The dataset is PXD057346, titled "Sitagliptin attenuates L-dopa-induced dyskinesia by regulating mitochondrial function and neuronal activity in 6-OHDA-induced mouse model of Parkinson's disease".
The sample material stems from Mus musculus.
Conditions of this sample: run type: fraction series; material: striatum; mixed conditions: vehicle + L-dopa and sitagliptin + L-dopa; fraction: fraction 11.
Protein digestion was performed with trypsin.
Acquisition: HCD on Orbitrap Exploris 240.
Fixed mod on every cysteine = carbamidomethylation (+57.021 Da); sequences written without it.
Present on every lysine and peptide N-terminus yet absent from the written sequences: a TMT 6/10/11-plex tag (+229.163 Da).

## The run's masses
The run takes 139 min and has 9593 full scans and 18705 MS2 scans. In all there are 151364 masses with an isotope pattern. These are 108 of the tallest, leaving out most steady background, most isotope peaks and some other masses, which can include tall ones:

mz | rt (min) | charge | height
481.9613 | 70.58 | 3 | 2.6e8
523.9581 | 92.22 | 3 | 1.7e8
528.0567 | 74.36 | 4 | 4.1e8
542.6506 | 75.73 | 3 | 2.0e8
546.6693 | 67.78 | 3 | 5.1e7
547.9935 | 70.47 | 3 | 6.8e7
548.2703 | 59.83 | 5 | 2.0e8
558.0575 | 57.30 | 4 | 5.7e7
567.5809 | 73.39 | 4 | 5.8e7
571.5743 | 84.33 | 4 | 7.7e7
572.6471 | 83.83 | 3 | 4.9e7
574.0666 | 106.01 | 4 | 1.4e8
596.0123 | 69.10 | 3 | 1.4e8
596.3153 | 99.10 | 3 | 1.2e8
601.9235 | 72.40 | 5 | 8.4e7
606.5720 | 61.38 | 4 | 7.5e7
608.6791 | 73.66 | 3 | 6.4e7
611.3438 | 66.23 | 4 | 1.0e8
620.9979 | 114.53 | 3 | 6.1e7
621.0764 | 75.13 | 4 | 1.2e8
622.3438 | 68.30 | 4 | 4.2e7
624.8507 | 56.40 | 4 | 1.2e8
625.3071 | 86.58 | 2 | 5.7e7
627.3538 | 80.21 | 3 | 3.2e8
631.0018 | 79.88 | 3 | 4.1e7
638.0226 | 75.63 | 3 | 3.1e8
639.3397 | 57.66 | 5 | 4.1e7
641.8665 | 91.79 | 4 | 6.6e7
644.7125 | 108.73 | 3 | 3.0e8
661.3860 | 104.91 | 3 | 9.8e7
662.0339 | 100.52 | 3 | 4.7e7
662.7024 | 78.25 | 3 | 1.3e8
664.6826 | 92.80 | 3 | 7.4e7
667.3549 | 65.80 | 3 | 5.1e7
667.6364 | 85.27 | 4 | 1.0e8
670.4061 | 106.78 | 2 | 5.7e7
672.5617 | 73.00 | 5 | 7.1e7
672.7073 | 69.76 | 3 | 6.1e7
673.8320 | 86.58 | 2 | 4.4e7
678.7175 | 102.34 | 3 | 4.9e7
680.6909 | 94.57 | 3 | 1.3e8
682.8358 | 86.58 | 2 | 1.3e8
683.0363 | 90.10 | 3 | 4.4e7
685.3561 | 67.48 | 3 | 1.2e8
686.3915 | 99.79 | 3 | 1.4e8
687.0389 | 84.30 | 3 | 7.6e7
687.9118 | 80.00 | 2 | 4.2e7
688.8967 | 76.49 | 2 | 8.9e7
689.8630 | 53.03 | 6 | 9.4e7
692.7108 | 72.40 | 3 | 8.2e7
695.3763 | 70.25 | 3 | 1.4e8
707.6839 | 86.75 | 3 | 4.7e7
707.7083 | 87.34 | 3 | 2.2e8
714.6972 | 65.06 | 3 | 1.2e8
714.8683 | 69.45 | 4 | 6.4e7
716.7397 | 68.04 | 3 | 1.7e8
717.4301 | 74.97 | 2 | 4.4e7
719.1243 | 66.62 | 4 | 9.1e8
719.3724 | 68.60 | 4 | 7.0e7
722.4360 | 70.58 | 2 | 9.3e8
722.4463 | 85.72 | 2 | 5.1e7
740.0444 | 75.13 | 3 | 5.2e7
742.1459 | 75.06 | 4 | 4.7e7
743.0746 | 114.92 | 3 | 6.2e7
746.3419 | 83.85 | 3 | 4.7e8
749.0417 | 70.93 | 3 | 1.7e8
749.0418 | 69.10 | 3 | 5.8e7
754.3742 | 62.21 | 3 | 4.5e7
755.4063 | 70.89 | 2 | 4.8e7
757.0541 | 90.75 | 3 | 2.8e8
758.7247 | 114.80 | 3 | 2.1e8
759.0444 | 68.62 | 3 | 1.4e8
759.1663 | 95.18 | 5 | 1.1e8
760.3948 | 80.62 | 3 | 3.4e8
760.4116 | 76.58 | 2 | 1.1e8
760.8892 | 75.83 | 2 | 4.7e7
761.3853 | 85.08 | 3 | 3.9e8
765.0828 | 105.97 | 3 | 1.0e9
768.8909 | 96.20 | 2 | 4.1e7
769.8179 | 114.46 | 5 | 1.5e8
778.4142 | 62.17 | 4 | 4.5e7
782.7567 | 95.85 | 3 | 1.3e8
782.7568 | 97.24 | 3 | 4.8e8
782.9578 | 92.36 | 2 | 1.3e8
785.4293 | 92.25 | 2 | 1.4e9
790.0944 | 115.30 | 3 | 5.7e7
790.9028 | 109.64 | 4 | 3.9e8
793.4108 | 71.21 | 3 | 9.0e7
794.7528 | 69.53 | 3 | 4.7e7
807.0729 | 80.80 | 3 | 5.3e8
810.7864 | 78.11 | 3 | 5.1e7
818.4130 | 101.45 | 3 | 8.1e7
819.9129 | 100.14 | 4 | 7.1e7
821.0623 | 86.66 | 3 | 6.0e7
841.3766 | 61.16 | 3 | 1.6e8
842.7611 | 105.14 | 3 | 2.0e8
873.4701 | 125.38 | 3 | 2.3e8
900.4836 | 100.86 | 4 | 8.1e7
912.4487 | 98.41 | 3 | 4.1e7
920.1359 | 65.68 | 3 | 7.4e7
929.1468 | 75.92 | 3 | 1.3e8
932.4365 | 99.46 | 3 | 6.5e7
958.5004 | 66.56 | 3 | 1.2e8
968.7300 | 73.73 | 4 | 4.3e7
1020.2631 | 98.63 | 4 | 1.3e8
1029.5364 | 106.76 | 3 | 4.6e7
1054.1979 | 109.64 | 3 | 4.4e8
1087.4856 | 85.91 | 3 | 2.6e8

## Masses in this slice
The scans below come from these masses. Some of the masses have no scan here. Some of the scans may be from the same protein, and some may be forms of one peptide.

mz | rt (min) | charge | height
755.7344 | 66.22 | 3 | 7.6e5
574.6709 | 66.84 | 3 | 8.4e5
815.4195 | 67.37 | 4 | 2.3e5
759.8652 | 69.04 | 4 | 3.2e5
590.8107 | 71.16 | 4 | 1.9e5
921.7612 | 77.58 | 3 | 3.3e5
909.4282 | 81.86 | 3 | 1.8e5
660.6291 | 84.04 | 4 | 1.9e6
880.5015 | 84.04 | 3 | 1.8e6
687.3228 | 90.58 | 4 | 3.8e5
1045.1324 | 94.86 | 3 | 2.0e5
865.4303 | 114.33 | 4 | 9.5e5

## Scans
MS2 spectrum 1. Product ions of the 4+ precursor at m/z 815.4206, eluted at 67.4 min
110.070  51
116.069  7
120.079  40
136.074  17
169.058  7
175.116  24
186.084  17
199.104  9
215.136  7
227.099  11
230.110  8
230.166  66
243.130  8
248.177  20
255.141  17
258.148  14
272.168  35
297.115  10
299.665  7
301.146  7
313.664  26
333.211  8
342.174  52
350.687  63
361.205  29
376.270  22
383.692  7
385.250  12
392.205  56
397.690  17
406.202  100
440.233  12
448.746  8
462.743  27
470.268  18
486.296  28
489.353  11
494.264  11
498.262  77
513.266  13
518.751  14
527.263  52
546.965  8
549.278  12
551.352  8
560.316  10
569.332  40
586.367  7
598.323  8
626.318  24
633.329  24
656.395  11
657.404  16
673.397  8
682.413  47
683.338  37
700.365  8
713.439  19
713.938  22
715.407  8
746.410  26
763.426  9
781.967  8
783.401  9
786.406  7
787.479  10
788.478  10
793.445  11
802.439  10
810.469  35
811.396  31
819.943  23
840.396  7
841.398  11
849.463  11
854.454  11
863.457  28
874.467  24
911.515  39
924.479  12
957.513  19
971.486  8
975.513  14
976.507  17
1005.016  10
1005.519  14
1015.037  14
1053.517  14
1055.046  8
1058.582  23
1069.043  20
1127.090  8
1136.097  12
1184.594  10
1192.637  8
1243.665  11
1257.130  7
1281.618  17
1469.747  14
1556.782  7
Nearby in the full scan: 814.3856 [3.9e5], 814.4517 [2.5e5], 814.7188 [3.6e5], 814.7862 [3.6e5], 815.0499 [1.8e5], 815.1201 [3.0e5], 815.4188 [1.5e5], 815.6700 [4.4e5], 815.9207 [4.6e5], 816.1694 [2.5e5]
Annotated peaks: 110.070 imm. H, 120.079 imm. F, 175.116 y(1), 186.084 internal QG, 199.104 internal PE-CO, 215.136 internal TL, 227.099 internal PE, 230.110 internal TQ, 230.166 intact tag, 243.130 internal LE, 255.141 y(2)-NH3, 272.168 y(2), 313.664 b(3)^2, 333.211 a(1), 342.174 b(4)^2, 361.205 b(1), 385.250 y(3), 397.690 b(5)-NH3^2, 406.202 b(5)^2, 462.743 b(6)^2, 470.268 a(2), 486.296 y(4), 498.262 b(2), 518.751 b(7)-NH3^2, 527.263 b(7)^2, 546.965 b(10)^3, 560.316 internal DKS, 569.332 y(5)-CH4SO, 586.367 internal IDK, 598.323 a(3), 626.318 b(3), 633.329 y(5), 673.397 internal IDKS, 682.413 y(6)-CH4SO, 683.338 b(4), 715.407 internal EIDK, 746.410 y(6), 783.401 a(5), 810.469 y(7)-CH4SO, 811.396 b(5), 819.943 b(10)^2, 854.454 b(11)-H2O^2, 863.457 b(11)^2, 874.467 y(7), 911.515 y(8)-CH4SO, 924.479 b(6), 957.513 y(8)-H2O, 975.513 y(8), 976.507 b(13)^2, 1005.016 b(14)^2, 1005.519 b(14)^2 M+1, 1053.517 b(7), 1058.582 y(9)-CH4SO, 1069.043 b(15)^2, 1184.594 b(17)-NH3^2, 1243.665 y(11)-CH4SO, 1257.130 b(18)^2, 1281.618 b(9), 1469.747 y(13)-CH4SO, 1556.782 y(14)-CH4SO
Proposed peptide: MHQGQLEIDKSPEGQFTQLM(+15.99)TLPR
Confidence in the match: 99%
From: Phosphatidate cytidylyltransferase, mitochondrial (Tamm41, Q3TUH1)

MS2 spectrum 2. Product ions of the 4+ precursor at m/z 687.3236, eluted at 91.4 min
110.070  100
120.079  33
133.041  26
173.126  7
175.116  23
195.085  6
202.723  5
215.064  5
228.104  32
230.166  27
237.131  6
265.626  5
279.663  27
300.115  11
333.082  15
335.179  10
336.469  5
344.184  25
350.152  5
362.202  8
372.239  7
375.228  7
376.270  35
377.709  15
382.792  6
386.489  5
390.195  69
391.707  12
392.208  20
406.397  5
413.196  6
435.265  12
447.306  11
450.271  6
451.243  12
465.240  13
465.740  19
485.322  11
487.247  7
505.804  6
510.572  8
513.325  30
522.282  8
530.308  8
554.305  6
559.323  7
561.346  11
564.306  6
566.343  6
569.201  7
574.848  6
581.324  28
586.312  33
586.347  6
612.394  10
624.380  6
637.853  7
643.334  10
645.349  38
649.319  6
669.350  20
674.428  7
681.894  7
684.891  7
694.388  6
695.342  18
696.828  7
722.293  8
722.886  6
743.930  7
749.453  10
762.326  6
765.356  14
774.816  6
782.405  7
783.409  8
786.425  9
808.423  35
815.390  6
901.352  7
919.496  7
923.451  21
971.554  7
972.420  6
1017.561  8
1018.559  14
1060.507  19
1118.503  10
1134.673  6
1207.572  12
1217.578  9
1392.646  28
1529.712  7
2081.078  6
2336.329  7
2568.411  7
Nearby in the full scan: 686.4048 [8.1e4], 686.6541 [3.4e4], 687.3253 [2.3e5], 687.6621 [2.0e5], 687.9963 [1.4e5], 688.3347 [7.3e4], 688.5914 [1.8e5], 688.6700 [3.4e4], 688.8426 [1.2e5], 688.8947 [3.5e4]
Annotated peaks: 110.070 imm. H, 120.079 imm. F, 133.041 imm. C(cam), 175.116 y(1), 230.166 intact tag, 333.082 internal CGD, 362.202 a(1), 390.195 b(1), 435.265 y(3), 487.247 b(2), 510.572 y(12)^3, 564.306 y(4), 586.312 b(3), 669.350 b(4)-H2O, 695.342 y(5), 696.828 y(11)^2, 765.356 y(12)^2, 786.425 b(5), 808.423 y(6), 923.451 y(7), 972.420 y(16)-NH3^2, 1060.507 y(8), 1118.503 b(8), 1207.572 y(9), 1392.646 y(11), 1529.712 y(12)
Proposed peptide: CPVTVCGDVHGQFHDLMELFR
Confidence in the match: 99%
From: Serine/threonine-protein phosphatase 2A catalytic subunit alpha isoform (Ppp2ca, P63330) (or a close relative)

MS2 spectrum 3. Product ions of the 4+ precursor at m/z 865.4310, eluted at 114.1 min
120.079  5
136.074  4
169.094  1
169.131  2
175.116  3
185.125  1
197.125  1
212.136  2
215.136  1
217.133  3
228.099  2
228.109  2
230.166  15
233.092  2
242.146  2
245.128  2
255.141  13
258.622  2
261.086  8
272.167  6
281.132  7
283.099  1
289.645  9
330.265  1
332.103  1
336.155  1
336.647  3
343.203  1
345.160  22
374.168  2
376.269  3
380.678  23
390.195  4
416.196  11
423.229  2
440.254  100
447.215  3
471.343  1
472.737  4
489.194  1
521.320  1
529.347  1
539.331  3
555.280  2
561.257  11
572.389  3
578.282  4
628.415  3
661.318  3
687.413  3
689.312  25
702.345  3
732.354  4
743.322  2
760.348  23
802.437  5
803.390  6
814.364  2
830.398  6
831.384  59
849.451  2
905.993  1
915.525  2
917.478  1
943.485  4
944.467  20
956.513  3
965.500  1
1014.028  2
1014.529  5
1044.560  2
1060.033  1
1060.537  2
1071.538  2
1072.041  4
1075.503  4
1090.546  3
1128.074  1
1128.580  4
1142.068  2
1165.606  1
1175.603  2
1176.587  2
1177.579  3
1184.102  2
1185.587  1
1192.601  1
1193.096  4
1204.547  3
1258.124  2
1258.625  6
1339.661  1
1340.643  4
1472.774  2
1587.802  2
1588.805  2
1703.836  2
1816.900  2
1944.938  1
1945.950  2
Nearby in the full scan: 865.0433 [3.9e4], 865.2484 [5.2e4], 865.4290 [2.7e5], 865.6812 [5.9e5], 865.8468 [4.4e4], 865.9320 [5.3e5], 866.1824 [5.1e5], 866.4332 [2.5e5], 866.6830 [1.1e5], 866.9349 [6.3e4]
Annotated peaks: 120.079 imm. F, 136.074 imm. Y, 169.094 internal PA, 175.116 y(1), 185.125 internal AI, 197.125 internal TL-H2O, 215.136 internal TL, 217.133 internal IM-CO, 230.166 intact tag, 233.092 internal ME-CO, 242.146 internal LQ, 245.128 internal IM, 255.141 y(2)-NH3, 261.086 internal ME, 272.167 y(2), 332.103 internal DDT, 343.203 y(3), 374.168 internal IME, 390.195 b(1), 423.229 y(4)-NH3, 440.254 y(4), 447.215 b(2), 471.343 internal LK, 489.194 internal MELD, 521.320 internal KY, 555.280 y(5), 561.257 b(3), 572.389 internal TLK, 661.318 a(4), 687.413 internal DTLK, 689.312 b(4), 702.345 y(6), 732.354 a(5), 743.322 b(5)-NH3, 760.348 b(5), 803.390 a(6), 814.364 b(6)-NH3, 830.398 y(7), 831.384 b(6), 849.451 y(12)^2, 905.993 y(13)^2, 943.485 y(8), 944.467 b(7), 956.513 y(14)^2, 1014.028 y(15)^2, 1014.529 y(15)^2 M+1, 1060.033 b(15)^2, 1060.537 b(15)^2 M+1, 1071.538 y(16)^2, 1072.041 y(16)^2 M+1, 1075.503 b(8), 1090.546 y(9), 1128.074 y(17)^2, 1177.579 y(10), 1192.601 y(18)^2, 1193.096 y(18)^2 M+1, 1204.547 b(9), 1258.124 y(19)^2, 1340.643 y(11)
Proposed peptide: CGNQAAIMELDDTLKYSFLQFDPAPR
Confidence in the match: 99%
From: Serine/threonine-protein phosphatase 2A catalytic subunit alpha isoform (Ppp2ca, P63330) (or a close relative)

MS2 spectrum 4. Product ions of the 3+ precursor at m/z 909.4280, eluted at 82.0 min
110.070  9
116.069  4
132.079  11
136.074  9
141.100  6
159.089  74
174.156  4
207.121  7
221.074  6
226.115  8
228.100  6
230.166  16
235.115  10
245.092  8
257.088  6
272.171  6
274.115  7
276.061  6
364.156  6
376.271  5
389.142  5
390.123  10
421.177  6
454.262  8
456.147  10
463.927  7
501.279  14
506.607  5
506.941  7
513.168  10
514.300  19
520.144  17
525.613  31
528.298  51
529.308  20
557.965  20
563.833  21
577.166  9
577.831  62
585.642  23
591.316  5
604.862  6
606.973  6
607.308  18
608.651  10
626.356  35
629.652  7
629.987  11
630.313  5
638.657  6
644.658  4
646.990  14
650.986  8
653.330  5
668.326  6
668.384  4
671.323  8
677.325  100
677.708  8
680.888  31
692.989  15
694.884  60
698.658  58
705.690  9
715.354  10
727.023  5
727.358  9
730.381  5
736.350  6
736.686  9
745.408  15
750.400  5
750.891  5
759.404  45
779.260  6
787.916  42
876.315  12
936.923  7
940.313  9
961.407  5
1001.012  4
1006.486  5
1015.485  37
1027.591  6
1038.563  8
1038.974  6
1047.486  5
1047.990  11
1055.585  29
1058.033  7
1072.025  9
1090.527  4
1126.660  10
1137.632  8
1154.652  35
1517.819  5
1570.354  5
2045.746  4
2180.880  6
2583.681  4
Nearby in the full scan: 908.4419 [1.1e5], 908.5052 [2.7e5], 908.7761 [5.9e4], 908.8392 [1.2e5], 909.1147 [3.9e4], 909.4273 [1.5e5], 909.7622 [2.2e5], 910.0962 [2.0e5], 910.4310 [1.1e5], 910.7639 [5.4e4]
Annotated peaks: 110.070 imm. H, 159.089 imm. W, 221.074 y(2), 230.166 intact tag, 364.156 internal PHE, 389.142 y(3)-H2O, 421.177 internal PHEG, 520.144 internal PM(+15.99)CD, 528.298 b(7)^2, 529.308 b(3), 577.831 b(8)^2, 626.356 b(9)^2, 668.384 b(4)-NH3, 694.884 b(10)^2, 750.400 b(11)-H2O^2, 750.891 b(11)-NH3^2, 759.404 b(11)^2, 787.916 b(12)^2, 1027.591 a(7), 1038.563 b(7)-NH3, 1038.974 b(16)-NH3^2, 1047.486 b(16)^2, 1047.990 b(16)^2 M+1, 1055.585 b(7), 1126.660 a(8), 1137.632 b(8)-NH3, 1154.652 b(8)
Proposed peptide: ALDRLQEVPHEGPM(+15.99)CDLLWSD
Confidence in the match: 90%
From: Serine/threonine-protein phosphatase 2A catalytic subunit alpha isoform (Ppp2ca, P63330) (or a close relative)

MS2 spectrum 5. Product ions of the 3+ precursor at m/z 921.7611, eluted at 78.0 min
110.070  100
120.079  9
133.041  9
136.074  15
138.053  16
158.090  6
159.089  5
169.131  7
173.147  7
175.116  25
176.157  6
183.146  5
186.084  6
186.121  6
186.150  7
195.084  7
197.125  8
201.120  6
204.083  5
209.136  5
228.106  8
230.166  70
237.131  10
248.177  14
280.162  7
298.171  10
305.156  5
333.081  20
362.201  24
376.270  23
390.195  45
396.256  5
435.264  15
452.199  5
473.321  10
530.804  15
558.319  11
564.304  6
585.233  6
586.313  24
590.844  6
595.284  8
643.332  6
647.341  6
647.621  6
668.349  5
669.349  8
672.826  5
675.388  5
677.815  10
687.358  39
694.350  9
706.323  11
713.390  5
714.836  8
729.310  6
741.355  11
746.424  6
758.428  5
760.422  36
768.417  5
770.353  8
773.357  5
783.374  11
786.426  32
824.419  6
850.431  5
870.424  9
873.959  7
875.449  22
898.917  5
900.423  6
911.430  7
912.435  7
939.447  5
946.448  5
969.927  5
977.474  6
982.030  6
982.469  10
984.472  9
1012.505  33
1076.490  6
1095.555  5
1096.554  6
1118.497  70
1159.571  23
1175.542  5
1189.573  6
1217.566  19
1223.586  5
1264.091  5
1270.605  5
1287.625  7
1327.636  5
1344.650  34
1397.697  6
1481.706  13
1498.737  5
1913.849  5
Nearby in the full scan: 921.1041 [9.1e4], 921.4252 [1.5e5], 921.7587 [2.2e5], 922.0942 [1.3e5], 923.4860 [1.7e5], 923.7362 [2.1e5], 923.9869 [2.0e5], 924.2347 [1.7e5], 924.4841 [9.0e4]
Annotated peaks: 110.070 imm. H, 120.079 imm. F, 133.041 imm. C(cam), 158.090 y(1)-NH3, 169.131 internal PV-CO, 175.116 y(1), 186.084 internal GQ, 195.084 internal HG, 197.125 internal PV, 201.120 internal VT, 209.136 internal VH-CO, 230.166 intact tag, 237.131 internal VH, 280.162 internal PVT-H2O, 298.171 internal PVT, 305.156 y(2)-NH3, 333.081 internal CGD, 362.201 a(1), 390.195 b(1), 435.264 y(3), 558.319 a(3), 564.304 y(4), 586.313 b(3), 647.341 y(5)-CH4SO, 669.349 b(4)-H2O, 677.815 b(10)^2, 687.358 b(4), 706.323 b(11)^2, 741.355 y(12)-CH4SO^2, 758.428 a(5), 760.422 y(6)-CH4SO, 768.417 b(5)-H2O, 770.353 b(12)^2, 773.357 y(12)^2, 786.426 b(5), 824.419 y(6), 875.449 y(7)-CH4SO, 939.447 y(7), 946.448 b(6), 969.927 b(15)^2, 1012.505 y(8)-CH4SO, 1118.497 b(8), 1159.571 y(9)-CH4SO, 1189.573 a(9), 1217.566 b(9), 1287.625 y(10)-CH4SO, 1344.650 y(11)-CH4SO, 1481.706 y(12)-CH4SO
Proposed peptide: CPVTVCGDVHGQFHDLM(+15.99)ELFR as its M+1 isotope
Confidence in the match: 99%
From: Serine/threonine-protein phosphatase 2A catalytic subunit alpha isoform (Ppp2ca, P63330) (or a close relative)

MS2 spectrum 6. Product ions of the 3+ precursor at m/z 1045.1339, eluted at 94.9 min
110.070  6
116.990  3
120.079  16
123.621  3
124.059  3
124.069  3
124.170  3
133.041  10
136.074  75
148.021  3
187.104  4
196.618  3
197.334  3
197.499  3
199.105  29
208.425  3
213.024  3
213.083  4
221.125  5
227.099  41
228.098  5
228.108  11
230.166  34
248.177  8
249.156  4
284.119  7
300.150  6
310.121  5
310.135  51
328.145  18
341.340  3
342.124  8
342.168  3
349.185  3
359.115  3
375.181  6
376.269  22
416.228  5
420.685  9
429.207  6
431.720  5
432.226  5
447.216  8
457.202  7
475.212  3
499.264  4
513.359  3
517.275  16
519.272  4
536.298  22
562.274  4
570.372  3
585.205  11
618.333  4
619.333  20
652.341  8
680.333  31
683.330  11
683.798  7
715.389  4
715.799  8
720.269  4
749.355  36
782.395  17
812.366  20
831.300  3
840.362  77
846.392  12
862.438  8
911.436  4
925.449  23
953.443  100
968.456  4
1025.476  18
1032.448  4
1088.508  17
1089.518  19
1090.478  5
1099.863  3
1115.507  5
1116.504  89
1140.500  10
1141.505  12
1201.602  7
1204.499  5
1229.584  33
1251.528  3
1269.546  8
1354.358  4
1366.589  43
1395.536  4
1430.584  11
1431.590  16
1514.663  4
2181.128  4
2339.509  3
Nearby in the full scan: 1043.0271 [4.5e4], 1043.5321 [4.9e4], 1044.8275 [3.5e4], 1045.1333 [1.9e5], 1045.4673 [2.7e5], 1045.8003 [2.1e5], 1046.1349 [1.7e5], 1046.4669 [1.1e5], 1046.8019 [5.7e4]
Annotated peaks: 120.079 imm. F, 133.041 imm. C(cam), 136.074 imm. Y, 199.105 internal PE-CO, 227.099 internal PE, 230.166 intact tag, 310.135 internal PET-H2O, 328.145 internal PET, 342.124 internal PED, 342.168 y(3)^2, 359.115 internal EDGG, 376.269 y(1), 416.228 b(2), 475.212 internal PETF, 499.264 b(3)-H2O, 517.275 b(3), 519.272 y(2)-NH3, 536.298 y(2), 585.205 internal PEDGGE, 619.333 y(3)-CH4SO, 652.341 a(4), 680.333 b(4), 683.330 y(3), 683.798 y(10)-CH4SO^2, 715.799 y(10)^2, 782.395 y(4)-CH4SO, 812.366 a(5), 840.362 b(5), 846.392 y(4), 911.436 y(5)-CH4SO, 925.449 a(6), 953.443 b(6), 968.456 y(6)-CH4SO, 1025.476 y(7)-CH4SO, 1032.448 y(6), 1088.508 a(7), 1089.518 a(7) M+1, 1116.504 b(7), 1140.500 y(8)-CH4SO, 1141.505 y(8)-CH4SO M+1, 1204.499 y(8), 1229.584 b(8), 1269.546 y(9)-CH4SO, 1366.589 y(10)-CH4SO, 1430.584 y(10), 1431.590 y(10) M+1
Proposed peptide: GETYCLYLPETFPEDGGEYM(+15.99)CK
Confidence in the match: 99%
From: Nexilin (Nexn, Q7TPW1)

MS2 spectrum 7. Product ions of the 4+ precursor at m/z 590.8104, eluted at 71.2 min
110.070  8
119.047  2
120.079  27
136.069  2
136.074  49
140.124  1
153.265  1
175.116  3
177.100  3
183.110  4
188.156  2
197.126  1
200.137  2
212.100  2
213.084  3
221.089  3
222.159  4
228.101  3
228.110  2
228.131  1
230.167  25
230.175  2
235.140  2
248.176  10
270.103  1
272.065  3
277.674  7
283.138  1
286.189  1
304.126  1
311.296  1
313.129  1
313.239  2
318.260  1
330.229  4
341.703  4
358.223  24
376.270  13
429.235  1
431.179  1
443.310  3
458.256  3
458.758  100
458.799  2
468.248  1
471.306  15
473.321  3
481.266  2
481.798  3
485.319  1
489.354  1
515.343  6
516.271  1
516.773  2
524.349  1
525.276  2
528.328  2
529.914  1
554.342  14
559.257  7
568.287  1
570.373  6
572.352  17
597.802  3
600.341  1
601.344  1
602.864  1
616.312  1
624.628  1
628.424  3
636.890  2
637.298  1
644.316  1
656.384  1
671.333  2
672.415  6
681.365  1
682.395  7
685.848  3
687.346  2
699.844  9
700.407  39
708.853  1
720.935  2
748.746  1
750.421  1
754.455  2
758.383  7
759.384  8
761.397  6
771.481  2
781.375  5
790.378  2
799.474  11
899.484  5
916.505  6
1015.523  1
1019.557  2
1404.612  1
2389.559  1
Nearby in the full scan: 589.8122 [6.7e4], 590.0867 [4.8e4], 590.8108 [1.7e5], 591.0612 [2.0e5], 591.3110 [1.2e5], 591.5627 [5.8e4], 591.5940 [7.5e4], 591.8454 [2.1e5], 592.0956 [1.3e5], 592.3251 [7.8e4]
Annotated peaks: 120.079 imm. F, 136.074 imm. Y, 200.137 internal QV-CO, 221.089 internal YG, 228.131 internal QV, 230.167 intact tag, 272.065 internal E(-18.01)C, 330.229 a(1), 358.223 b(1), 376.270 y(1), 443.310 a(2), 458.758 y(5)^2, 471.306 b(2), 515.343 y(2)-NH3, 516.271 y(6)^2, 516.773 y(6)^2 M+1, 554.342 b(3)-H2O, 572.352 b(3), 597.802 y(7)^2, 628.424 y(3)-NH3, 671.333 y(8)^2, 672.415 a(4), 682.395 b(4)-H2O, 699.844 y(9)^2, 700.407 b(4), 771.481 a(5), 781.375 y(10)^2, 799.474 b(5), 899.484 y(5)-NH3, 916.505 y(5), 1019.557 b(7)
Proposed peptide: QITQVYGFYDE(-18.01)CLRK
Confidence in the match: 90%
From: Serine/threonine-protein phosphatase 2A catalytic subunit alpha isoform (Ppp2ca, P63330) (or a close relative)

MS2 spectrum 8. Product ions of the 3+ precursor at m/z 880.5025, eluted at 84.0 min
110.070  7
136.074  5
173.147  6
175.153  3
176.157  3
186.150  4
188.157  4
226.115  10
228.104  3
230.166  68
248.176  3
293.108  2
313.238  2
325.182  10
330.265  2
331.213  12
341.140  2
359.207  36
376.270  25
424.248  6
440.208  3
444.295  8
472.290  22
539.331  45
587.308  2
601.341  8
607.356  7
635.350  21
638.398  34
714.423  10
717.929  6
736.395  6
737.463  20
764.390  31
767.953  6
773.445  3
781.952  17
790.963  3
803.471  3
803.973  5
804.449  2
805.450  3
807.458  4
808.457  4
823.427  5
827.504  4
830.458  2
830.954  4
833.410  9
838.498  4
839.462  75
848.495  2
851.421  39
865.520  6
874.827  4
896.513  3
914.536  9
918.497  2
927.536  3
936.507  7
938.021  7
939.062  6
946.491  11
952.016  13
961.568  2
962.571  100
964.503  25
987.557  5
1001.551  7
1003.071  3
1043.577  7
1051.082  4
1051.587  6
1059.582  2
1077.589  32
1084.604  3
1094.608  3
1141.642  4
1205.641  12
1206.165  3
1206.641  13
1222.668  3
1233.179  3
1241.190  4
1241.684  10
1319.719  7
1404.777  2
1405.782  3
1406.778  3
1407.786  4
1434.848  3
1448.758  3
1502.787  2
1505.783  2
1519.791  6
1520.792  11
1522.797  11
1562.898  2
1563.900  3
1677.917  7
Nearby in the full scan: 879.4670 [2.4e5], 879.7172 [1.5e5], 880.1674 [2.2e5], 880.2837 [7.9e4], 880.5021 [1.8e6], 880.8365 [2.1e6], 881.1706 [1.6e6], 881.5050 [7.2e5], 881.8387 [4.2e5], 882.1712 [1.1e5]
Annotated peaks: 136.074 imm. Y, 226.115 internal PQ, 230.166 intact tag, 293.108 internal YE, 325.182 internal PQV, 331.213 a(1), 341.140 internal DPQ, 359.207 b(1), 376.270 y(1), 424.248 internal PQVV, 440.208 internal DPQV, 444.295 a(2), 472.290 b(2), 539.331 y(2), 587.308 internal PQVVY, 601.341 internal QKD, 607.356 a(3), 635.350 b(3), 638.398 y(3), 714.423 internal LQKD, 717.929 y(8)^2, 736.395 a(4), 737.463 y(4), 764.390 b(4), 773.445 b(9)-NH3^2, 781.952 b(9)^2, 823.427 a(5), 830.458 b(10)-H2O^2, 830.954 b(10)-NH3^2, 833.410 b(5)-H2O, 838.498 y(10)^2, 839.462 b(10)^2, 848.495 y(5)-NH3, 851.421 b(5), 865.520 y(5), 874.827 parent-NH3^3, 936.507 a(6), 946.491 b(6)-H2O, 952.016 b(12)^2, 962.571 y(6), 964.503 b(6), 1001.551 b(13)^2, 1003.071 y(13)^2, 1051.082 b(14)^2, 1051.587 b(14)^2 M+1, 1059.582 b(7)-H2O, 1077.589 b(7), 1084.604 y(14)^2, 1205.641 b(8), 1206.641 b(8) M+1, 1434.848 y(8), 1562.898 b(9), 1563.900 b(9) M+1, 1677.917 b(10)
Proposed peptide: ELYESILQKDPQVVYK
Confidence in the match: 99%
From: Phosphatidate cytidylyltransferase, mitochondrial (Tamm41, Q3TUH1)

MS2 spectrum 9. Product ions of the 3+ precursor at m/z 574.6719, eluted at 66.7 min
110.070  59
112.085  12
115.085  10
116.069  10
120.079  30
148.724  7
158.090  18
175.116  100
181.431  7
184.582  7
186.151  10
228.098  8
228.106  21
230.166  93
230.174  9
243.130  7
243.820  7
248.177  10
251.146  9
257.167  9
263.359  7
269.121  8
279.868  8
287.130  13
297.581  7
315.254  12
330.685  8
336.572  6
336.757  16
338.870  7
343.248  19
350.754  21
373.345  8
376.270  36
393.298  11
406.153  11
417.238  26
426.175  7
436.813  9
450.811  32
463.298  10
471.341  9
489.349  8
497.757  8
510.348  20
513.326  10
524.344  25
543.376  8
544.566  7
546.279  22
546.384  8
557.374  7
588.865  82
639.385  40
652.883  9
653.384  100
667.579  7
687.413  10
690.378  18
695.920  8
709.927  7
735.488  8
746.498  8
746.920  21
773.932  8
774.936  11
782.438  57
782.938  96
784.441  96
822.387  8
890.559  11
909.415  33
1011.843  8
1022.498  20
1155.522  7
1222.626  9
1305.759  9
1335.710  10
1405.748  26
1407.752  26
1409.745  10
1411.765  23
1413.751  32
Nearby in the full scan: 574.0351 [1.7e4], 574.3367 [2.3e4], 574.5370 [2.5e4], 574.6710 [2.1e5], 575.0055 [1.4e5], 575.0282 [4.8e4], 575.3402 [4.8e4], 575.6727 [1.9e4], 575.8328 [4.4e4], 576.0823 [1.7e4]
Annotated peaks: 112.085 imm. R-NH3, 120.079 imm. F, 158.090 y(1)-NH3, 175.116 y(1), 230.166 intact tag, 287.130 y(2)-NH3, 315.254 a(1), 343.248 b(1), 350.754 b(2)^2, 406.153 internal FEE, 417.238 y(3), 450.811 b(4)^2, 524.344 b(5)^2, 546.279 y(4), 588.865 b(6)^2, 653.384 b(7)^2, 690.378 y(9)^2, 709.927 b(8)^2, 822.387 y(6), 909.415 y(7), 1022.498 y(8), 1305.759 b(7)
Proposed peptide: LKLSFEEIER
Confidence in the match: 99%
From: Nexilin (Nexn, Q7TPW1)

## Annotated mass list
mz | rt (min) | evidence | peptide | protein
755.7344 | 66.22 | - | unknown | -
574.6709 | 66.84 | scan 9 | LKLSFEEIER | Nexn
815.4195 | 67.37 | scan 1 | MHQGQLEIDKSPEGQFTQLM(+15.99)TLPR | Tamm41
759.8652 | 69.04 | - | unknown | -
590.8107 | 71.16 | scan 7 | QITQVYGFYDE(-18.01)CLRK | Ppp2ca (or a close relative)
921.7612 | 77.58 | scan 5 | CPVTVCGDVHGQFHDLM(+15.99)ELFR as its M+1 isotope | Ppp2ca (or a close relative)
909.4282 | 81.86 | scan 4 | ALDRLQEVPHEGPM(+15.99)CDLLWSD | Ppp2ca (or a close relative)
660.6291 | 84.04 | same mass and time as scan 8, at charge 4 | ELYESILQKDPQVVYK | Tamm41
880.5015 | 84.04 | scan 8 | ELYESILQKDPQVVYK | Tamm41
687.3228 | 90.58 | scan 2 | CPVTVCGDVHGQFHDLMELFR | Ppp2ca (or a close relative)
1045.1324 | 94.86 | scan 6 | GETYCLYLPETFPEDGGEYM(+15.99)CK | Nexn
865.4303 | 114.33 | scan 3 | CGNQAAIMELDDTLKYSFLQFDPAPR | Ppp2ca (or a close relative)

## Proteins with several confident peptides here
- Scans 1 and 8: 2 peptides of Phosphatidate cytidylyltransferase, mitochondrial (Tamm41, Q3TUH1). These scans cover residues 214-253 of its 337 residues.
- Scans 2, 3, 4, 5 and 7: 4 peptides of Serine/threonine-protein phosphatase 2A catalytic subunit alpha isoform (Ppp2ca, P63330). These scans cover residues 50-70, 122-136, 182-202 and 269-294 of its 309 residues. Each could also come from a close relative.
- Scans 6 and 9: 2 peptides of Nexilin (Nexn, Q7TPW1). These scans cover residues 241-250 and 565-586 of its 607 residues.